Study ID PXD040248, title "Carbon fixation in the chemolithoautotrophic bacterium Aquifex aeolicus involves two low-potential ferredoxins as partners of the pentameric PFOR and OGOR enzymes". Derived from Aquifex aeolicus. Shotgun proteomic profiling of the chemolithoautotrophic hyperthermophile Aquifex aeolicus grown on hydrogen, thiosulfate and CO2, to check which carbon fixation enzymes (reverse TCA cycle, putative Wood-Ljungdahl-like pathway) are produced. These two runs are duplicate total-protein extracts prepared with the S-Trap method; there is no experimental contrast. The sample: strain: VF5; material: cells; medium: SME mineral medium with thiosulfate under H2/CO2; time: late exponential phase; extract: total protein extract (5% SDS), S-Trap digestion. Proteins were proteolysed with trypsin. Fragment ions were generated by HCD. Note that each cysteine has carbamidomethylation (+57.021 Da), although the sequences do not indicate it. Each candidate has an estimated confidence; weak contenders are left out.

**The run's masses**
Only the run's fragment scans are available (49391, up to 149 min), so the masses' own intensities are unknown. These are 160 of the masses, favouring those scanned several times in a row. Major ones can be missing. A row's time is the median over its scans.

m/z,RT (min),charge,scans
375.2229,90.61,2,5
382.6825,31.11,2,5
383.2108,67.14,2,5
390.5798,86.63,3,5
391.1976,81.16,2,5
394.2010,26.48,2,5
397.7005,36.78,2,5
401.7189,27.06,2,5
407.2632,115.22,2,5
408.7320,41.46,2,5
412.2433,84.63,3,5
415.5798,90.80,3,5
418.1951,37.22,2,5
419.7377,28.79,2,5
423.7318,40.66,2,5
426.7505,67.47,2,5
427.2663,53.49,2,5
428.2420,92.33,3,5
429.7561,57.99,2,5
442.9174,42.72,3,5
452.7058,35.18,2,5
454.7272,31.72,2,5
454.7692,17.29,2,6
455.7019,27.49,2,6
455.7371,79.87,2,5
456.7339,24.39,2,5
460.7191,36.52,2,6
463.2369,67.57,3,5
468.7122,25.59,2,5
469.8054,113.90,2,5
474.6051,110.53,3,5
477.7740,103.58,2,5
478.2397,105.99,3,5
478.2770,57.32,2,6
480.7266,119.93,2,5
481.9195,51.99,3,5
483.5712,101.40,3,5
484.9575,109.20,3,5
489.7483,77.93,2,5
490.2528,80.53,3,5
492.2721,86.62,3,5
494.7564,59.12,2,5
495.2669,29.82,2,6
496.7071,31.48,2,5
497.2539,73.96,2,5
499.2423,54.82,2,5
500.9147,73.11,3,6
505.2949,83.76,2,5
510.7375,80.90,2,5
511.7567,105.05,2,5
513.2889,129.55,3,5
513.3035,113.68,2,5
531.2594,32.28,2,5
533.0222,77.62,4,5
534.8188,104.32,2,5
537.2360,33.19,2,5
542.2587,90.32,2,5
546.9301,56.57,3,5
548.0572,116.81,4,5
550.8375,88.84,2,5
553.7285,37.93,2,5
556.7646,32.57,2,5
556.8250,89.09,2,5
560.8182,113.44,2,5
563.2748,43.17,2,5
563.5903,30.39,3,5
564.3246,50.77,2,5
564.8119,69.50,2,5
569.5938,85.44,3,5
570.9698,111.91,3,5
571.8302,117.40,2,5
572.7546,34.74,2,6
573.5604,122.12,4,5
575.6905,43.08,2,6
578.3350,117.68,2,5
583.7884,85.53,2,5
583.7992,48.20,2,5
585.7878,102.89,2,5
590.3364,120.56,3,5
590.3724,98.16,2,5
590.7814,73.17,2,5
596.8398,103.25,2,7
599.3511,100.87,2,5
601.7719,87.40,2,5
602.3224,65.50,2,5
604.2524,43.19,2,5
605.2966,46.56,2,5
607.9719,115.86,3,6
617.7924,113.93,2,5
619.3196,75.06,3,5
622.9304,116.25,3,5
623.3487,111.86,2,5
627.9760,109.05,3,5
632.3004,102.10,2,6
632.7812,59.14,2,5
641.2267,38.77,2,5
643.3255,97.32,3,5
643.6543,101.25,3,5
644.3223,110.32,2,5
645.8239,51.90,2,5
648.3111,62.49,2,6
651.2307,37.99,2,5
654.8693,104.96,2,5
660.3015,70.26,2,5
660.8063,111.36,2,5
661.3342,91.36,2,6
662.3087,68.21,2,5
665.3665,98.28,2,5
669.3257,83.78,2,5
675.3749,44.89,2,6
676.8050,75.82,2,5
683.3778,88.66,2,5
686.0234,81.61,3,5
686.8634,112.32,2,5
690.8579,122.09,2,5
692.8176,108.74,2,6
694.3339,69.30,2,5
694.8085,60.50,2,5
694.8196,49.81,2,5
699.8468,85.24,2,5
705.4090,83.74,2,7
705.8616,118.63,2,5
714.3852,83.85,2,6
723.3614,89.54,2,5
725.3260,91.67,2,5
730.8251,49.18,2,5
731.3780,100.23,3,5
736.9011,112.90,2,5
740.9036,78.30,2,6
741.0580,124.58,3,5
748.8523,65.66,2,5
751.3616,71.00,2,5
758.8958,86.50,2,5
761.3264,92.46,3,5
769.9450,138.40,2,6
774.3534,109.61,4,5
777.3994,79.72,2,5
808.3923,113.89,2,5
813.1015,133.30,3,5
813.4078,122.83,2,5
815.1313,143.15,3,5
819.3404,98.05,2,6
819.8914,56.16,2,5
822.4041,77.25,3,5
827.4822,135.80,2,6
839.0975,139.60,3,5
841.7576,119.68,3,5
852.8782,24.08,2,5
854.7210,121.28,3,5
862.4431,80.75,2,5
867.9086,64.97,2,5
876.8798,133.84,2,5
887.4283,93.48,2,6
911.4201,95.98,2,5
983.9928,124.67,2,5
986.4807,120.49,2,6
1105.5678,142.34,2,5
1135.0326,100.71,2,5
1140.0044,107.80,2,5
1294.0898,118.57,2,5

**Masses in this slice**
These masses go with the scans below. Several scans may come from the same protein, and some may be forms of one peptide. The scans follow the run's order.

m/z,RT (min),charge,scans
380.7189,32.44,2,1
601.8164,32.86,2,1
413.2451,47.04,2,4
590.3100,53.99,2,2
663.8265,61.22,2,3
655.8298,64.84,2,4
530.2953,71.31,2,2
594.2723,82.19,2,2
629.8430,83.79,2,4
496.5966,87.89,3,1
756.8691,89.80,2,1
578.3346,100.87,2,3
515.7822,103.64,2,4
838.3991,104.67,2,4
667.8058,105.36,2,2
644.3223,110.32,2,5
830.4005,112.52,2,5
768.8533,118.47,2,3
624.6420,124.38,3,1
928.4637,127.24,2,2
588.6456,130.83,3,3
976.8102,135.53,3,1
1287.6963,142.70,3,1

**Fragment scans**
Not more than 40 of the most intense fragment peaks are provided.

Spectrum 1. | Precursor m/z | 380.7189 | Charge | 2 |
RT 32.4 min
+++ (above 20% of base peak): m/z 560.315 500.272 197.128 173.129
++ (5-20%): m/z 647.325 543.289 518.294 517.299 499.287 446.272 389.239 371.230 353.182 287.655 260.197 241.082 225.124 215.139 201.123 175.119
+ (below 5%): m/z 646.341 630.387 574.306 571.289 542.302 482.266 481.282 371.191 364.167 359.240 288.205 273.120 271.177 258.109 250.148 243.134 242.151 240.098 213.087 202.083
What each peak is: 175.119 y1 | 288.205 y2 | 359.240 y3 | 446.272 y4 | 560.315 y5 | 201.123 b2 | 271.177 y2-NH3 | 542.302 y5-H2O | 543.289 y5-NH3 | 173.129 a2 | 202.083 int. NS | 273.120 int. NSA
Candidate: SINSALR
Match confidence: very high
Alternative assignments: none

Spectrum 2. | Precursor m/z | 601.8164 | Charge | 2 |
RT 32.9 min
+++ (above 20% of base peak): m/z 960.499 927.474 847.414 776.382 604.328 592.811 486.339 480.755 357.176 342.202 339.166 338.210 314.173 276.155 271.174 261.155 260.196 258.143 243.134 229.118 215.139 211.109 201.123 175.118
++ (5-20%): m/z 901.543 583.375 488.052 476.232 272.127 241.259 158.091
What each peak is: 276.155 y2 | 476.232 y4 | 604.328 y5 | 776.382 y7 | 847.414 y8 | 960.499 y9 | 480.755 y9++ | 243.134 b2 | 927.474 b9 | 258.143 y2-H2O | 338.210 b3-H2O | 215.139 a2 | 592.811 precursor-H2O++ | 357.176 int. LAGD
Candidate: ELLAGDKAEEK
Match confidence: very high
Alternative assignments: none

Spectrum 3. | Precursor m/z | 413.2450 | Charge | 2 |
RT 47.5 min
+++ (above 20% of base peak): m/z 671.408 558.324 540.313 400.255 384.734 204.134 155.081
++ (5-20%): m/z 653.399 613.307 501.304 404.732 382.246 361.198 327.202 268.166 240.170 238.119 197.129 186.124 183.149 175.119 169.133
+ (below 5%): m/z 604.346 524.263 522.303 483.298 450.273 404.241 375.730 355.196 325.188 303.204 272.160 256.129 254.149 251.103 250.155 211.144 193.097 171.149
What each peak is: 204.134 y2 | 303.204 y3 | 400.255 y4 | 501.304 y5 | 558.324 y6 | 671.408 y7 | 384.734 y8++ | 155.081 b2 | 268.166 b3 | 325.188 b4 | 186.124 y2-H2O | 382.246 y4-H2O | 483.298 y5-H2O | 540.313 y6-H2O | 653.399 y7-H2O | 327.202 y7-H2O++ | 375.730 y8-H2O++ | 250.155 b3-H2O | 604.346 b7-H2O | 240.170 a3 | 404.241 precursor-H2O++ | 404.732 precursor-NH3++ | 169.133 int. PV-CO | 183.149 int. PL-CO | 197.129 int. PV | 211.144 int. PL | 238.119 int. GTP-H2O | 254.149 int. PVG | 256.129 int. GTP | 272.160 int. LGT | 355.196 int. GTPV
Candidate: GPLGTPVGK
Match confidence: very high
Alternative assignments: none

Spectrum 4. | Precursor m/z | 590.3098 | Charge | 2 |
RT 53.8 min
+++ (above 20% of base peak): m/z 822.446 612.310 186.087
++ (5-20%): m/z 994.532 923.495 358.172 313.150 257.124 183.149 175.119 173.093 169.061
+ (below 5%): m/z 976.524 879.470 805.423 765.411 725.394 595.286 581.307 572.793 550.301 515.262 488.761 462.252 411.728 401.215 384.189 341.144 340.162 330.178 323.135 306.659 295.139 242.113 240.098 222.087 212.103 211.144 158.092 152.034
What each peak is: 175.119 y1 | 401.215 y3 | 515.262 y4 | 612.310 y5 | 306.659 y5++ | 725.394 y6 | 822.446 y7 | 411.728 y7++ | 923.495 y8 | 462.252 y8++ | 994.532 y9 | 186.087 b2 | 257.124 b3 | 358.172 b4 | 384.189 y3-NH3 | 595.286 y5-NH3 | 805.423 y7-NH3 | 976.524 y9-H2O | 488.761 y9-H2O++ | 169.061 b2-NH3 | 240.098 b3-NH3 | 340.162 b4-H2O | 341.144 b4-NH3 | 550.301 b6-H2O | 158.092 a2 | 330.178 a4 | 581.307 precursor-H2O++ | 173.093 int. AT | 183.149 int. PI-CO | 211.144 int. PI | 212.103 int. PN
Candidate: GQATPIPNPER
Match confidence: very high
Alternative assignments: none

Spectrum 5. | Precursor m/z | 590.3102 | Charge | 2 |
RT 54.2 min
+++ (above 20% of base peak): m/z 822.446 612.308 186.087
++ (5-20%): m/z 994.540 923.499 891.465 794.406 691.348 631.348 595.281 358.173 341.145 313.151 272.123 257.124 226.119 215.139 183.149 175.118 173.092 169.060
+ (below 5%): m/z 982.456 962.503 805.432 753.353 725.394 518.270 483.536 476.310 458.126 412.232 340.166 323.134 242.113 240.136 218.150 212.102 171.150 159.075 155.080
The same precursor as scan 4 and at about the same time. Recurring here: scan 4's b3, b4, y1, y5, y6, y7, y8 and y9.
What each peak is: 175.118 y1 | 612.308 y5 | 725.394 y6 | 822.446 y7 | 923.499 y8 | 994.540 y9 | 186.087 b2 | 257.124 b3 | 358.173 b4 | 595.281 y5-NH3 | 805.432 y7-NH3 | 169.060 b2-NH3 | 340.166 b4-H2O | 341.145 b4-NH3 | 155.080 int. AT-H2O | 173.092 int. AT | 212.102 int. PN
Candidate: GQATPIPNPER
Match confidence: very high
Alternative assignments: none

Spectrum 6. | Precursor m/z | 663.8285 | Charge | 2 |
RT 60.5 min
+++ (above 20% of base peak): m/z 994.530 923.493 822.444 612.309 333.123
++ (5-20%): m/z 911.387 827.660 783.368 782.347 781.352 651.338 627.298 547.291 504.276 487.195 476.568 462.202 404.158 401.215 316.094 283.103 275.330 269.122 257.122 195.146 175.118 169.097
Against scan 5, this peptide measures about 147.04 Da heavier. The peaks in common include scan 5's y1, y5, y7, y8 and y9. Shifted by that mass: scan 5's b2 to 333.123 (b3 here), b3 to 404.158 (b4 here).
What each peak is: 175.118 y1 | 401.215 y3 | 612.309 y5 | 822.444 y7 | 923.493 y8 | 994.530 y9 | 333.123 b3 | 404.158 b4 | 269.122 b3-CH4SO | 316.094 b3-NH3 | 487.195 b5-H2O | 257.122 int. GQA
Candidate: M(+15.99)GQATPIPNPER
Match confidence: very high
Alternative assignments: none

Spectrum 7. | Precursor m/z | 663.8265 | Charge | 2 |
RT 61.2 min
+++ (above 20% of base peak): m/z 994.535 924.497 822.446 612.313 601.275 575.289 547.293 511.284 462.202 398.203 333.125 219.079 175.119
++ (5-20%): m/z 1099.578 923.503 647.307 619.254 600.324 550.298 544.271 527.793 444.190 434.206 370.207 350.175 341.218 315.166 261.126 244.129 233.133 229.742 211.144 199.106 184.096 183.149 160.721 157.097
Same precursor as scan 6. Recurring here: scan 6's b3, y1, y5, y7, y8 and y9.
What each peak is: 175.119 y1 | 612.313 y5 | 822.446 y7 | 923.503 y8 | 994.535 y9 | 333.125 b3 | 398.203 int. QATP
Candidate: M(+15.99)GQATPIPNPER
Match confidence: high
Alternative assignments: none

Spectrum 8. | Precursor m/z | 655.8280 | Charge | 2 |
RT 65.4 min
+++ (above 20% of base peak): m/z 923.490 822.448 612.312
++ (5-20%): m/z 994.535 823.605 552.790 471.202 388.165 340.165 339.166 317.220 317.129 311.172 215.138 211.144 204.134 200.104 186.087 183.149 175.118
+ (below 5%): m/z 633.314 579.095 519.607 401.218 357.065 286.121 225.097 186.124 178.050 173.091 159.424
Against scan 7, this peptide measures about 16.00 Da lighter. The peaks in common include scan 7's y1, y5, y7, y8 and y9. Shifted by that mass: that scan's b3 to 317.129.
What each peak is: 175.118 y1 | 401.218 y3 | 612.312 y5 | 822.448 y7 | 923.490 y8 | 994.535 y9 | 317.129 b3 | 388.165 b4 | 552.790 y10-H2O++ | 471.202 b5-H2O | 173.091 int. AT | 183.149 int. PI-CO | 186.087 int. GQ | 200.104 int. QA | 211.144 int. PI
Candidate: MGQATPIPNPER
Match confidence: very high
Alternative assignments: none

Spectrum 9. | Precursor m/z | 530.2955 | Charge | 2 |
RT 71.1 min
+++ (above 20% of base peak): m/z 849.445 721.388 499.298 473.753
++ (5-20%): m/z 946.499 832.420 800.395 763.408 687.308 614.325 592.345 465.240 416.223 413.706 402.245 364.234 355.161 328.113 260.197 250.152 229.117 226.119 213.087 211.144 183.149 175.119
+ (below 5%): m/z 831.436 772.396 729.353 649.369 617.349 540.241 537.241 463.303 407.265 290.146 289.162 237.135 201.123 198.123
What each peak is: 260.197 y2 | 407.265 y3 | 592.345 y5 | 721.388 y6 | 849.445 y7 | 946.499 y8 | 473.753 y8++ | 211.144 b2 | 800.395 b7 | 831.436 y7-H2O | 832.420 y7-NH3 | 416.223 y7-H2O++ | 465.240 y8-NH3++ | 183.149 a2 | 772.396 a7 | 198.123 int. PQ-CO | 226.119 int. PQ | 355.161 int. PQE | 540.241 int. PQEGQ | 687.308 int. PQEGQF
Candidate: IPQEGQFIK
Match confidence: very high
Alternative assignments: none

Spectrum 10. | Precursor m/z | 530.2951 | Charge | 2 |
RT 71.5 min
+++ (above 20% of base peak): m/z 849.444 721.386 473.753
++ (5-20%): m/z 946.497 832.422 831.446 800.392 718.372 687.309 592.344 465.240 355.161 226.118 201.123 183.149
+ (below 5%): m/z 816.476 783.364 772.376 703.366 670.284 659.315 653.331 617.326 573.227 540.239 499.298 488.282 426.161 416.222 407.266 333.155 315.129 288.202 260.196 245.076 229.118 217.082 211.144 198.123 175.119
Same precursor as scan 9 and at about the same time. Recurring here: that scan's b7, y2, y3, y5, y6, y7, y8 and y8++.
What each peak is: 260.196 y2 | 407.266 y3 | 592.344 y5 | 721.386 y6 | 849.444 y7 | 946.497 y8 | 473.753 y8++ | 211.144 b2 | 800.392 b7 | 832.422 y7-NH3 | 416.222 y7-H2O++ | 465.240 y8-NH3++ | 783.364 b7-NH3 | 183.149 a2 | 198.123 int. PQ-CO | 226.118 int. PQ | 315.129 int. QEG | 333.155 int. GQF | 355.161 int. PQE | 540.239 int. PQEGQ | 687.309 int. PQEGQF
Candidate: IPQEGQFIK
Match confidence: very high
Alternative assignments: none

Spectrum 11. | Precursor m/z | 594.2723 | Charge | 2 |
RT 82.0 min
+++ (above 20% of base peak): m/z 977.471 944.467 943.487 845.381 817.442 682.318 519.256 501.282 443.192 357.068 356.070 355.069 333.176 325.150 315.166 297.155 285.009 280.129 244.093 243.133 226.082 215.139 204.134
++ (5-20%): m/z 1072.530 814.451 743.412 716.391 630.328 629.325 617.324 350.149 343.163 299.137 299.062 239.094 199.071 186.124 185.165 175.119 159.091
What each peak is: 204.134 y2 | 333.176 y3 | 519.256 y4 | 682.318 y5 | 845.381 y6 | 244.093 b2 | 343.163 b3 | 186.124 y2-H2O | 226.082 b2-H2O | 325.150 b3-H2O | 315.166 a3 | 350.149 int. YW | 159.091 immonium W
Candidate: ENVYYWEGK
Match confidence: very high
Alternative assignments: none

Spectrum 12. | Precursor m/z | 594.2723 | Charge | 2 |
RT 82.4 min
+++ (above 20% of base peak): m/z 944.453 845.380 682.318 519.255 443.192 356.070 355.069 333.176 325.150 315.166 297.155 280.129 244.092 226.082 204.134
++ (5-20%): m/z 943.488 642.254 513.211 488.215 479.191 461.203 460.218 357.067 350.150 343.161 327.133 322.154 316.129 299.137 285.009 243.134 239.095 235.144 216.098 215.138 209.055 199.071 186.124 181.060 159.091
Same precursor as scan 11 and at about the same time. Recurring here: scan 11's b2, b3, y2, y3, y4, y5 and y6.
What each peak is: 204.134 y2 | 333.176 y3 | 519.255 y4 | 682.318 y5 | 845.380 y6 | 944.453 y7 | 244.092 b2 | 343.161 b3 | 186.124 y2-H2O | 226.082 b2-H2O | 325.150 b3-H2O | 488.215 b4-H2O | 216.098 a2 | 315.166 a3 | 299.137 int. YY-CO | 316.129 int. WE | 322.154 int. YW-CO | 327.133 int. YY | 350.150 int. YW | 479.191 int. YWE | 513.211 int. YYW | 642.254 int. YYWE | 159.091 immonium W
Candidate: ENVYYWEGK
Match confidence: very high
Alternative assignments: none

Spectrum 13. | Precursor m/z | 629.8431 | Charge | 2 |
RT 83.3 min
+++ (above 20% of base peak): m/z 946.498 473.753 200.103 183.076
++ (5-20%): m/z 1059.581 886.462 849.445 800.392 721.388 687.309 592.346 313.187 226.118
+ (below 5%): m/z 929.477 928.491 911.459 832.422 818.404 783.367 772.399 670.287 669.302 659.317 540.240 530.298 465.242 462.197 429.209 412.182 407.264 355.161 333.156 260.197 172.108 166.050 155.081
Compared with scan 9, the neutral mass is about 199.10 Da heavier. Shared peaks include scan 9's y2, y3, y5, y6, y7, y8 and y8++.
What each peak is: 260.197 y2 | 407.264 y3 | 592.346 y5 | 721.388 y6 | 849.445 y7 | 946.498 y8 | 473.753 y8++ | 1059.581 y9 | 530.298 y9++ | 200.103 b2 | 313.187 b3 | 832.422 y7-NH3 | 928.491 y8-H2O | 929.477 y8-NH3 | 465.242 y8-NH3++ | 183.076 b2-NH3 | 172.108 a2 | 226.118 int. PQ | 333.156 int. GQF | 355.161 int. PQE | 412.182 int. PQEG | 462.197 int. EGQF | 540.240 int. PQEGQ | 687.309 int. PQEGQF
Candidate: AQIPQEGQFIK
Match confidence: very high
Alternative assignments: none

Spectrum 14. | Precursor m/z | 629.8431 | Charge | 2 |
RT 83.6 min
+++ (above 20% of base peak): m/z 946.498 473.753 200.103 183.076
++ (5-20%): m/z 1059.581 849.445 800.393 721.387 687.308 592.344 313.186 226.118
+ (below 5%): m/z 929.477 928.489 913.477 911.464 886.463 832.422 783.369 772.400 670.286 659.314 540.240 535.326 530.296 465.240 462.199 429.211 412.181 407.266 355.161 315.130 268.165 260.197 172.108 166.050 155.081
The same precursor as scan 13 and at about the same time. Shared peaks include scan 13's y3, y5, y6, y7, y8, y8++, y9 and y9++.
What each peak is: 260.197 y2 | 407.266 y3 | 535.326 y4 | 592.344 y5 | 721.387 y6 | 849.445 y7 | 946.498 y8 | 473.753 y8++ | 1059.581 y9 | 530.296 y9++ | 200.103 b2 | 313.186 b3 | 832.422 y7-NH3 | 928.489 y8-H2O | 929.477 y8-NH3 | 465.240 y8-NH3++ | 183.076 b2-NH3 | 172.108 a2 | 226.118 int. PQ | 315.130 int. QEG | 355.161 int. PQE | 412.181 int. PQEG | 462.199 int. EGQF | 540.240 int. PQEGQ | 687.308 int. PQEGQF
Candidate: AQIPQEGQFIK
Match confidence: very high
Alternative assignments: none

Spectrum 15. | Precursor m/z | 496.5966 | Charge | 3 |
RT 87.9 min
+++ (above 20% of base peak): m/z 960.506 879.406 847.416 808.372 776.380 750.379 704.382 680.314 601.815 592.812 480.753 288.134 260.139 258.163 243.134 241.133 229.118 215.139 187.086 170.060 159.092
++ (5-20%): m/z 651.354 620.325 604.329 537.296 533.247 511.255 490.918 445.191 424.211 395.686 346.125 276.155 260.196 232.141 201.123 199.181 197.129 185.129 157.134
Compared with scan 2, the neutral mass is about 285.15 Da heavier. Recurring here: that scan's y2, y5, y7, y8, y9 and y9++.
What each peak is: 276.155 y2 | 604.329 y5 | 776.380 y7 | 847.416 y8 | 424.211 y8++ | 960.506 y9 | 480.753 y9++ | 537.296 y10++ | 601.815 y11++ | 651.354 y12++ | 592.812 y11-H2O++ | 258.163 a2 | 490.918 precursor-NH3+++ | 159.092 immonium W
Candidate: WVELLAGDKAEEK
Match confidence: very high
Alternative assignments: none

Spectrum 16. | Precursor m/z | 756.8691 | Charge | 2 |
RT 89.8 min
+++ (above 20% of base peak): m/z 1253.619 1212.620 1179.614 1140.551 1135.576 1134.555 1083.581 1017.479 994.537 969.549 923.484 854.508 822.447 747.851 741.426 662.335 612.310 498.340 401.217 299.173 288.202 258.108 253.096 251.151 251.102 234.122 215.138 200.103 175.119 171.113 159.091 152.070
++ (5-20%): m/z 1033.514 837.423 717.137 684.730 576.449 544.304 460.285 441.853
Against scan 6, this peptide measures about 186.08 Da heavier. Recurring here: scan 6's y1, y3, y5, y7, y8 and y9.
What each peak is: 175.119 y1 | 401.217 y3 | 612.310 y5 | 822.447 y7 | 923.484 y8 | 994.537 y9 | 1179.614 y11 | 837.423 b8-CH4SO | 159.091 immonium W
Candidate: WM(+15.99)GQATPIPNPER
Match confidence: very high
Alternative assignments: none

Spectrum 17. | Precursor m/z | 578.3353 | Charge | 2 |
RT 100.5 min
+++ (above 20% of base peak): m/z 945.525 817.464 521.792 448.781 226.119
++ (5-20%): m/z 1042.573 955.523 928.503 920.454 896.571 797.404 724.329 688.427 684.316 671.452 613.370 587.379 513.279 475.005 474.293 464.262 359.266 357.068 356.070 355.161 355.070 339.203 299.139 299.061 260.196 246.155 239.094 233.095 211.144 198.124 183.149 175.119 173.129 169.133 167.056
What each peak is: 260.196 y2 | 359.266 y3 | 474.293 y4 | 587.379 y5 | 688.427 y6 | 817.464 y7 | 945.525 y8 | 1042.573 y9 | 521.792 y9++ | 211.144 b2 | 339.203 b3 | 797.404 b7 | 928.503 y8-NH3 | 464.262 y8-H2O++ | 513.279 y9-NH3++ | 183.149 a2 | 198.124 int. PQ-CO | 226.119 int. PQ | 355.161 int. PQE | 684.316 int. PQETLD
Candidate: LPQETLDVLK
Match confidence: very high
Alternative assignments: none

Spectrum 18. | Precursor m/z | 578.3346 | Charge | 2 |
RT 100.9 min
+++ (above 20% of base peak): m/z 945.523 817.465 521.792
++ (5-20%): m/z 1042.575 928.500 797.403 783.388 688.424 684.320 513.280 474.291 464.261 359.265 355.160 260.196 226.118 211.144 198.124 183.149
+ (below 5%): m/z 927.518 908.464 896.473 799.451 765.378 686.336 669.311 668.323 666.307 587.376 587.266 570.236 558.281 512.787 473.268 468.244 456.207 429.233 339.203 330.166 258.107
The same precursor as scan 17 and at about the same time. Shared peaks include that scan's y3, y4, y5, y6, y7, y8, y9 and y9++.
What each peak is: 260.196 y2 | 359.265 y3 | 474.291 y4 | 587.376 y5 | 688.424 y6 | 817.465 y7 | 945.523 y8 | 473.268 y8++ | 1042.575 y9 | 521.792 y9++ | 211.144 b2 | 339.203 b3 | 468.244 b4 | 797.403 b7 | 896.473 b8 | 799.451 y7-H2O | 927.518 y8-H2O | 928.500 y8-NH3 | 464.261 y8-H2O++ | 512.787 y9-H2O++ | 513.280 y9-NH3++ | 183.149 a2 | 198.124 int. PQ-CO | 226.118 int. PQ | 258.107 int. QE | 330.166 int. TLD | 355.160 int. PQE | 429.233 int. TLDV | 456.207 int. PQET | 684.320 int. PQETLD
Candidate: LPQETLDVLK
Match confidence: very high
Alternative assignments: none

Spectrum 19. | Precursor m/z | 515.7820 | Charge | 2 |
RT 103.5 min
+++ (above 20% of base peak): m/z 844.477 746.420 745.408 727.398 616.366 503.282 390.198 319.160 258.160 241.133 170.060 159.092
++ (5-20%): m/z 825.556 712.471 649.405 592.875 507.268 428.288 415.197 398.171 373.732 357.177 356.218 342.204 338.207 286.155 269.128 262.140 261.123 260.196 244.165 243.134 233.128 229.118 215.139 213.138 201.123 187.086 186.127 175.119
Against scan 15, this peptide measures about 457.22 Da lighter. Shifted by that mass: scan 15's y7 to 319.160 (y3 here), y8 to 390.198 (y4 here), y9 to 503.282 (y5 here).
What each peak is: 262.140 y2 | 319.160 y3 | 390.198 y4 | 503.282 y5 | 616.366 y6 | 745.408 y7 | 844.477 y8 | 286.155 b2 | 415.197 b3 | 187.086 y4-NH3++ | 727.398 y7-H2O | 258.160 a2 | 507.268 precursor-NH3++ | 201.123 int. VE-CO | 215.139 int. EL-CO | 229.118 int. VE | 243.134 int. EL | 338.207 int. ELL-H2O | 342.204 int. VEL | 356.218 int. ELL | 357.177 int. LAGD | 159.092 immonium W
Candidate: WVELLAGDK
Match confidence: very high
Alternative assignments: none

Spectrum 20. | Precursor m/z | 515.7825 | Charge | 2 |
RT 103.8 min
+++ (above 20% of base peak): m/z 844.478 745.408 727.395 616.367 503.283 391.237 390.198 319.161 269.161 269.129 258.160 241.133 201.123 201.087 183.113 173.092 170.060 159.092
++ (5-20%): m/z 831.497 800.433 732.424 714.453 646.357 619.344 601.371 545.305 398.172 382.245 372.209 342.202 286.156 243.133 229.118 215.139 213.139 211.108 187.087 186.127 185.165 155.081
Same precursor as scan 19 and at about the same time. Recurring here: scan 19's b2, y3, y4, y5, y6, y7 and y8.
What each peak is: 319.161 y3 | 390.198 y4 | 503.283 y5 | 616.367 y6 | 745.408 y7 | 844.478 y8 | 286.156 b2 | 187.087 y4-NH3++ | 727.395 y7-H2O | 258.160 a2 | 201.123 int. VE-CO | 211.108 int. VE-H2O | 215.139 int. EL-CO | 229.118 int. VE | 243.133 int. EL | 342.202 int. VEL | 159.092 immonium W
Candidate: WVELLAGDK
Match confidence: very high
Alternative assignments: none

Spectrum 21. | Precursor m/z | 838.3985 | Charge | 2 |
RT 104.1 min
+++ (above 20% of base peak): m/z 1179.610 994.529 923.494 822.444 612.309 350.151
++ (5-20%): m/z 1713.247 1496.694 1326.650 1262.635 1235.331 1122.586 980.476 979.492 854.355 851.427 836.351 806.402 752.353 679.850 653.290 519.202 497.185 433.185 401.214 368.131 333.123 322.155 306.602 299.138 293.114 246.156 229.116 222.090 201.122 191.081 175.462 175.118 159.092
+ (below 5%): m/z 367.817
Against scan 16, the neutral mass is about 163.06 Da heavier. Shared peaks include scan 16's y1, y3, y5, y7, y8, y9 and y11.
What each peak is: 175.118 y1 | 401.214 y3 | 612.309 y5 | 822.444 y7 | 923.494 y8 | 994.529 y9 | 1122.586 y10 | 1179.610 y11 | 1326.650 y12 | 350.151 b2 | 497.185 b3 | 854.355 b7 | 433.185 b3-CH4SO | 322.155 a2 | 806.402 precursor-CH4SO++ | 333.123 int. M(+15.99)GQ | 519.202 int. WM(+15.99)GQ | 159.092 immonium W
Candidate: YWM(+15.99)GQATPIPNPER
Match confidence: very high
Alternative assignments: none

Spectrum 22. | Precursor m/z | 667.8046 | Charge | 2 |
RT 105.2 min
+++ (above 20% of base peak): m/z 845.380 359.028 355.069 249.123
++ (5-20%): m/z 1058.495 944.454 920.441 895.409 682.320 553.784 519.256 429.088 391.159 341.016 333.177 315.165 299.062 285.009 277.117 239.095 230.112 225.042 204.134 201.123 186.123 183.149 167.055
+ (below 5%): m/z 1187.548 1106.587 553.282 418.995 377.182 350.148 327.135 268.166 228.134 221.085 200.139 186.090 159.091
Compared with scan 11, the neutral mass is about 147.06 Da heavier. The peaks in common include scan 11's y2, y3, y4, y5 and y6. Shifted by that mass: that scan's b2 to 391.159 (b3 here).
What each peak is: 204.134 y2 | 333.177 y3 | 519.256 y4 | 682.320 y5 | 845.380 y6 | 944.454 y7 | 1058.495 y8 | 1187.548 y9 | 277.117 b2 | 391.159 b3 | 186.123 y2-H2O | 315.165 y3-H2O | 249.123 a2 | 377.182 int. NVY | 159.091 immonium W
Candidate: FENVYYWEGK
Match confidence: very high
Alternative assignments: none

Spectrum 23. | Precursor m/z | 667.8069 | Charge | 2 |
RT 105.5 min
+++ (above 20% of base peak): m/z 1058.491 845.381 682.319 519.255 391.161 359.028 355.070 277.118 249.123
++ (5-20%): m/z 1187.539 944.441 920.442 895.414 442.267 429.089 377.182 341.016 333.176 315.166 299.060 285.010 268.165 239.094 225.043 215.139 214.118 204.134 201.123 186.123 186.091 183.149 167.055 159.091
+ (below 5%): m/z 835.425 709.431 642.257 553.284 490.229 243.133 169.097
Same precursor as scan 22 and at about the same time. The peaks in common include scan 22's y2, y3, y4, y5, y6, y7, y8 and y9.
What each peak is: 204.134 y2 | 333.176 y3 | 519.255 y4 | 682.319 y5 | 845.381 y6 | 944.441 y7 | 1058.491 y8 | 1187.539 y9 | 277.118 b2 | 391.161 b3 | 490.229 b4 | 186.123 y2-H2O | 315.166 y3-H2O | 249.123 a2 | 214.118 int. NV | 377.182 int. NVY | 642.257 int. YYWE | 159.091 immonium W
Candidate: FENVYYWEGK
Match confidence: very high
Alternative assignments: none

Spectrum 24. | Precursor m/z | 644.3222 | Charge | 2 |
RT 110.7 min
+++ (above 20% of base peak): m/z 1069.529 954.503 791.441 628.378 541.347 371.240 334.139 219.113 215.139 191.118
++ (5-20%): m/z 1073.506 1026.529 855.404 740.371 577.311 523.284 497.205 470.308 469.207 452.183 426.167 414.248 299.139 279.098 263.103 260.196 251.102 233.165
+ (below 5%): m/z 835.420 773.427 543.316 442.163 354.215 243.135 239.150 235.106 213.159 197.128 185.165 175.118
What each peak is: 215.139 y2 | 371.240 y3 | 470.308 y4 | 541.347 y5 | 628.378 y6 | 791.441 y7 | 954.503 y8 | 1069.529 y9 | 219.113 b2 | 334.139 b3 | 497.205 b4 | 1073.506 b9 | 197.128 y2-H2O | 354.215 y3-NH3 | 773.427 y7-H2O | 191.118 a2 | 469.207 a4 | 235.106 int. FD-CO | 251.102 int. YS | 263.103 int. FD | 279.098 int. DY | 414.248 int. SAVR | 426.167 int. FDY | 442.163 int. DYY
Candidate: AFDYYSAVRPV
Match confidence: very high
Alternative assignments: none

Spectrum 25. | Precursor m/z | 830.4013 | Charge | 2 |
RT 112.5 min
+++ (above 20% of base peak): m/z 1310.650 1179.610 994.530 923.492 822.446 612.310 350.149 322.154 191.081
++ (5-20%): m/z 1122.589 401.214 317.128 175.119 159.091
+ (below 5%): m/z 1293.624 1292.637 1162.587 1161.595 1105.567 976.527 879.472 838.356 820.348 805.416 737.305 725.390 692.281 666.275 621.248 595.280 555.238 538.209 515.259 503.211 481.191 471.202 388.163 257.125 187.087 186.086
Compared with scan 21, this peptide measures about 15.99 Da lighter. The peaks in common include scan 21's y1, y3, y5, y7, y8, y9, y10 and y11. Shifted by that mass: scan 21's b3 to 481.191, b7 to 838.356, y12 to 1310.650.
What each peak is: 175.119 y1 | 401.214 y3 | 515.259 y4 | 612.310 y5 | 725.390 y6 | 822.446 y7 | 923.492 y8 | 994.530 y9 | 1122.589 y10 | 1179.610 y11 | 1310.650 y12 | 350.149 b2 | 481.191 b3 | 538.209 b4 | 666.275 b5 | 737.305 b6 | 838.356 b7 | 595.280 y5-NH3 | 805.416 y7-NH3 | 976.527 y9-H2O | 1105.567 y10-NH3 | 1161.595 y11-H2O | 1162.587 y11-NH3 | 1292.637 y12-H2O | 1293.624 y12-NH3 | 820.348 b7-H2O | 322.154 a2 | 186.086 int. GQ | 257.125 int. GQA | 317.128 int. MGQ | 388.163 int. MGQA | 159.091 immonium W
Candidate: YWMGQATPIPNPER
Match confidence: very high
Alternative assignments: none

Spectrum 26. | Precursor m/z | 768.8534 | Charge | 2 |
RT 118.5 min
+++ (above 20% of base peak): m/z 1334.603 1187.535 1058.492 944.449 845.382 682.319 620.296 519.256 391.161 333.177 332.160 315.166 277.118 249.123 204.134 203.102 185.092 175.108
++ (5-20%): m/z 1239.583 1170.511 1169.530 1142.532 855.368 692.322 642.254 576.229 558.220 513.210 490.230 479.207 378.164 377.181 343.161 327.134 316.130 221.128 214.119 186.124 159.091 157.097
Compared with scan 23, the neutral mass is about 202.09 Da heavier. Shared peaks include that scan's y2, y3, y4, y5, y6, y7, y8 and y9. Shifted by that mass: that scan's b4 to 692.322 (b6 here).
What each peak is: 204.134 y2 | 333.177 y3 | 519.256 y4 | 682.319 y5 | 845.382 y6 | 944.449 y7 | 1058.492 y8 | 1187.535 y9 | 1334.603 y10 | 203.102 b2 | 692.322 b6 | 186.124 y2-H2O | 315.166 y3-H2O | 1169.530 y9-H2O | 1170.511 y9-NH3 | 185.092 b2-H2O | 332.160 b3-H2O | 576.229 b5-NH3 | 175.108 a2 | 214.119 int. NV | 221.128 int. TF-CO | 249.123 int. TF | 277.118 int. FE | 316.130 int. WE | 327.134 int. YY | 343.161 int. ENV | 377.181 int. NVY | 378.164 int. TFE | 391.161 int. FEN | 490.230 int. FENV | 513.210 int. YYW | 642.254 int. YYWE | 159.091 immonium W
Candidate: TTFENVYYWEGK
Match confidence: very high
Alternative assignments: none

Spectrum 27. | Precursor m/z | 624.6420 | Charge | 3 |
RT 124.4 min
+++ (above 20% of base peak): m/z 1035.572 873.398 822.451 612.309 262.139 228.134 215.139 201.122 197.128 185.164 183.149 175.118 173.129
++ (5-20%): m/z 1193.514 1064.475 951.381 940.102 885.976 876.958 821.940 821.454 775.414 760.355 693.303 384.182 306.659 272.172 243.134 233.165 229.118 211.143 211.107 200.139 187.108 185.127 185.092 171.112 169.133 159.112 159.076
Against scan 21, this peptide measures about 196.12 Da heavier. Shared peaks include scan 21's y1, y5 and y7. Shifted by that mass: scan 21's b3 to 693.303 (b5 here).
What each peak is: 175.118 y1 | 612.309 y5 | 306.659 y5++ | 822.451 y7 | 197.128 b2 | 693.303 b5 | 384.182 y3-NH3 | 169.133 a2
Candidate: PVYWM(+15.99)GQATPIPNPER
Match confidence: moderate
Alternative assignments: none

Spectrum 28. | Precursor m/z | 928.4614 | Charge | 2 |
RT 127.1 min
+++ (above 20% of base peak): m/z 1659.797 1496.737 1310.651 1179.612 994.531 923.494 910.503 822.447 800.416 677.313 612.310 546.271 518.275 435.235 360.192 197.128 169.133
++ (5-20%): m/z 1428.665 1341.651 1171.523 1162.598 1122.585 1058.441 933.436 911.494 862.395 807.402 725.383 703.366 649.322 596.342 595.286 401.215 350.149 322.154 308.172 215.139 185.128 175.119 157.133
Against scan 25, this peptide measures about 196.12 Da heavier. Shared peaks include scan 25's y3, y5, y7, y8, y9, y10, y11 and y12. Shifted by that mass: that scan's b2 to 546.271 (b4 here), b3 to 677.313 (b5 here), b5 to 862.395 (b7 here), b6 to 933.436 (b8 here).
What each peak is: 175.119 y1 | 401.215 y3 | 612.310 y5 | 822.447 y7 | 923.494 y8 | 994.531 y9 | 1122.585 y10 | 1179.612 y11 | 1310.651 y12 | 1496.737 y13 | 1659.797 y14 | 197.128 b2 | 360.192 b3 | 546.271 b4 | 677.313 b5 | 862.395 b7 | 933.436 b8 | 595.286 y5-NH3 | 169.133 a2 | 518.275 a4 | 322.154 int. YW-CO | 350.149 int. YW
Candidate: PVYWMGQATPIPNPER
Match confidence: very high
Alternative assignments: none

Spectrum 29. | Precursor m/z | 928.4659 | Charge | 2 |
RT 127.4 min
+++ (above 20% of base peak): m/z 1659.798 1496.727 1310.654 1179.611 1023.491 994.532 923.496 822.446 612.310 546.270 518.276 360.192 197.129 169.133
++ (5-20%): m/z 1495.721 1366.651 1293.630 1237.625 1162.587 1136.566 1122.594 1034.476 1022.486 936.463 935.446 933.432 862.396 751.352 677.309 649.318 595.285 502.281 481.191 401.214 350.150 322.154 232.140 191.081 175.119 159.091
Same precursor as scan 28 and at about the same time. The peaks in common include scan 28's y7, y8, y9, y10, y11, y12, y13 and y14.
What each peak is: 175.119 y1 | 401.214 y3 | 612.310 y5 | 822.446 y7 | 923.496 y8 | 994.532 y9 | 1122.594 y10 | 1179.611 y11 | 1310.654 y12 | 1496.727 y13 | 1659.798 y14 | 197.129 b2 | 360.192 b3 | 546.270 b4 | 677.309 b5 | 862.396 b7 | 933.432 b8 | 1034.476 b9 | 595.285 y5-NH3 | 1162.587 y11-NH3 | 1293.630 y12-NH3 | 169.133 a2 | 518.276 a4 | 649.318 a5 | 322.154 int. YW-CO | 350.150 int. YW | 481.191 int. YWM | 159.091 immonium W
Candidate: PVYWMGQATPIPNPER
Match confidence: very high
Alternative assignments: none

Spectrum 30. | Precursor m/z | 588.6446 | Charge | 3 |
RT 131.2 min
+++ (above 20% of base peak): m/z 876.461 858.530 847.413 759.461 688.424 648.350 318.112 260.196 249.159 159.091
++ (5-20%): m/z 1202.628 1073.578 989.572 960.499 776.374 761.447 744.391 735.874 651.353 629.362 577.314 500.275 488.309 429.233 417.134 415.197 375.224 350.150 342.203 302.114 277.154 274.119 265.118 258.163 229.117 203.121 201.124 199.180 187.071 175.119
Relative to scan 15, this peptide measures about 276.14 Da heavier. The peaks in common include that scan's y7, y8, y9 and y12++.
What each peak is: 776.374 y7 | 847.413 y8 | 960.499 y9 | 1073.578 y10 | 1202.628 y11 | 651.353 y12++ | 744.391 y13++ | 277.154 b2 | 249.159 a2 | 342.203 int. VEL | 415.197 int. WVE | 159.091 immonium W
Candidate: IYWVELLAGDKAEEK
Match confidence: very high
Alternative assignments: none

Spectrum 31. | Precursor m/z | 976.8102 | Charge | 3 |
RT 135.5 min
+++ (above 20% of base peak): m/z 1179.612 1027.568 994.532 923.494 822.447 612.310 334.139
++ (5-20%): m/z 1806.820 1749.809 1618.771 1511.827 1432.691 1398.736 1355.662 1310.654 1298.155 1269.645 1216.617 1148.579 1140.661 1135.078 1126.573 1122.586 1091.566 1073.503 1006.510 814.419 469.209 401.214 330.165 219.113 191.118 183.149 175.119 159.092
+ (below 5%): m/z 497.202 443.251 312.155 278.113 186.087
Against scan 29, this peptide measures about 1072.49 Da heavier. Shared peaks include scan 29's y3, y5, y7, y8, y9, y10, y11 and y12. Shifted by that mass: that scan's b3 to 1432.691 (b12 here), b4 to 1618.771 (b13 here), b5 to 1749.809 (b14 here).
What each peak is: 175.119 y1 | 401.214 y3 | 612.310 y5 | 822.447 y7 | 923.494 y8 | 994.532 y9 | 1122.586 y10 | 1179.612 y11 | 1310.654 y12 | 1006.510 y17++ | 1091.566 y19++ | 1135.078 y20++ | 1216.617 y21++ | 1298.155 y22++ | 1355.662 y23++ | 219.113 b2 | 334.139 b3 | 497.202 b4 | 1073.503 b9 | 1432.691 b12 | 1618.771 b13 | 1749.809 b14 | 1806.820 b15 | 1126.573 y20-NH3++ | 191.118 a2 | 469.209 a4 | 186.087 int. GQ | 159.092 immonium W
Candidate: AFDYYSAVRPVYWMGQATPIPNPER
Match confidence: very high
Alternative assignments: none

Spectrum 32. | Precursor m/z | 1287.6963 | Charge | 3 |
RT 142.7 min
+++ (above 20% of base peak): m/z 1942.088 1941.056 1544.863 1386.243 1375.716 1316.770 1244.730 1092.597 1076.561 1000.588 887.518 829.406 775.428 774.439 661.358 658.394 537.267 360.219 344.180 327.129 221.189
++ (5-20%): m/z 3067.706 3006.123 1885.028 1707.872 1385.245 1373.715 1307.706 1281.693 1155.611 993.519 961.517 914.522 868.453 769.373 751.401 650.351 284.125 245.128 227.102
What each peak is: 661.358 y6 | 774.439 y7 | 887.518 y8 | 1000.588 y9 | 1244.730 y11 | 658.394 y12++ | 1544.863 y14 | 1941.056 y18 | 1385.245 y26++ | 344.180 b3 | 769.373 b7 | 1092.597 b10 | 961.517 b9-H2O | 1281.693 precursor-H2O+++ | 227.102 int. PE | 245.128 int. PF | 284.125 int. GPE | 327.129 int. PDN | 537.267 int. PDNPI | 650.351 int. PDNPII
Candidate: TLEVPDNPIIPFIEGDGIGPEITQAMLLIINTAVEK
Match confidence: high
Alternative assignments: none

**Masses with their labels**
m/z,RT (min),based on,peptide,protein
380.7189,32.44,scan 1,SINSALR,icd
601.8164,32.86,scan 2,ELLAGDKAEEK,icd
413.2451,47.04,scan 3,GPLGTPVGK,icd
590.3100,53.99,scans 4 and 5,GQATPIPNPER,icd
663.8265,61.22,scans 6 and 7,M(+15.99)GQATPIPNPER,icd
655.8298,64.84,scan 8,MGQATPIPNPER,icd
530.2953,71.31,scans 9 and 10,IPQEGQFIK,icd
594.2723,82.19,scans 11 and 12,ENVYYWEGK,icd
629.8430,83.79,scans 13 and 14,AQIPQEGQFIK,icd
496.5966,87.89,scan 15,WVELLAGDKAEEK,icd
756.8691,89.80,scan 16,WM(+15.99)GQATPIPNPER,icd
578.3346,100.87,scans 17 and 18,LPQETLDVLK,icd
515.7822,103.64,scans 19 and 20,WVELLAGDK,icd
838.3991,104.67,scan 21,YWM(+15.99)GQATPIPNPER,icd
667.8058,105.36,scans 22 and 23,FENVYYWEGK,icd
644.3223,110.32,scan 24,AFDYYSAVRPV,icd
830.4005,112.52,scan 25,YWMGQATPIPNPER,icd
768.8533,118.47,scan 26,TTFENVYYWEGK,icd
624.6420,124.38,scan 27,PVYWM(+15.99)GQATPIPNPER (uncertain),"icd, if the peptide is right"
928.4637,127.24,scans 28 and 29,PVYWMGQATPIPNPER,icd
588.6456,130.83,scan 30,IYWVELLAGDKAEEK,icd
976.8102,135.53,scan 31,AFDYYSAVRPVYWMGQATPIPNPER,icd
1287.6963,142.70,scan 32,TLEVPDNPIIPFIEGDGIGPEITQAMLLIINTAVEK,icd

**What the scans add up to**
- Scans 1, 2, 3, 4, 5, 6, 7, 8, 9, 10, 11, 12, 13, 14, 15, 16, 17, 18, 19, 20, 21, 22, 23, 24, 25, 26, 28, 29, 30, 31 and 32: 20 peptides of Isocitrate dehydrogenase [NADP] (icd, O67480). These scans cover residues 4-26, 32-67, 75-89, 94-103, 111-119, 123-129 and 131-155 of its 426 residues. Scan 27 may belong here too.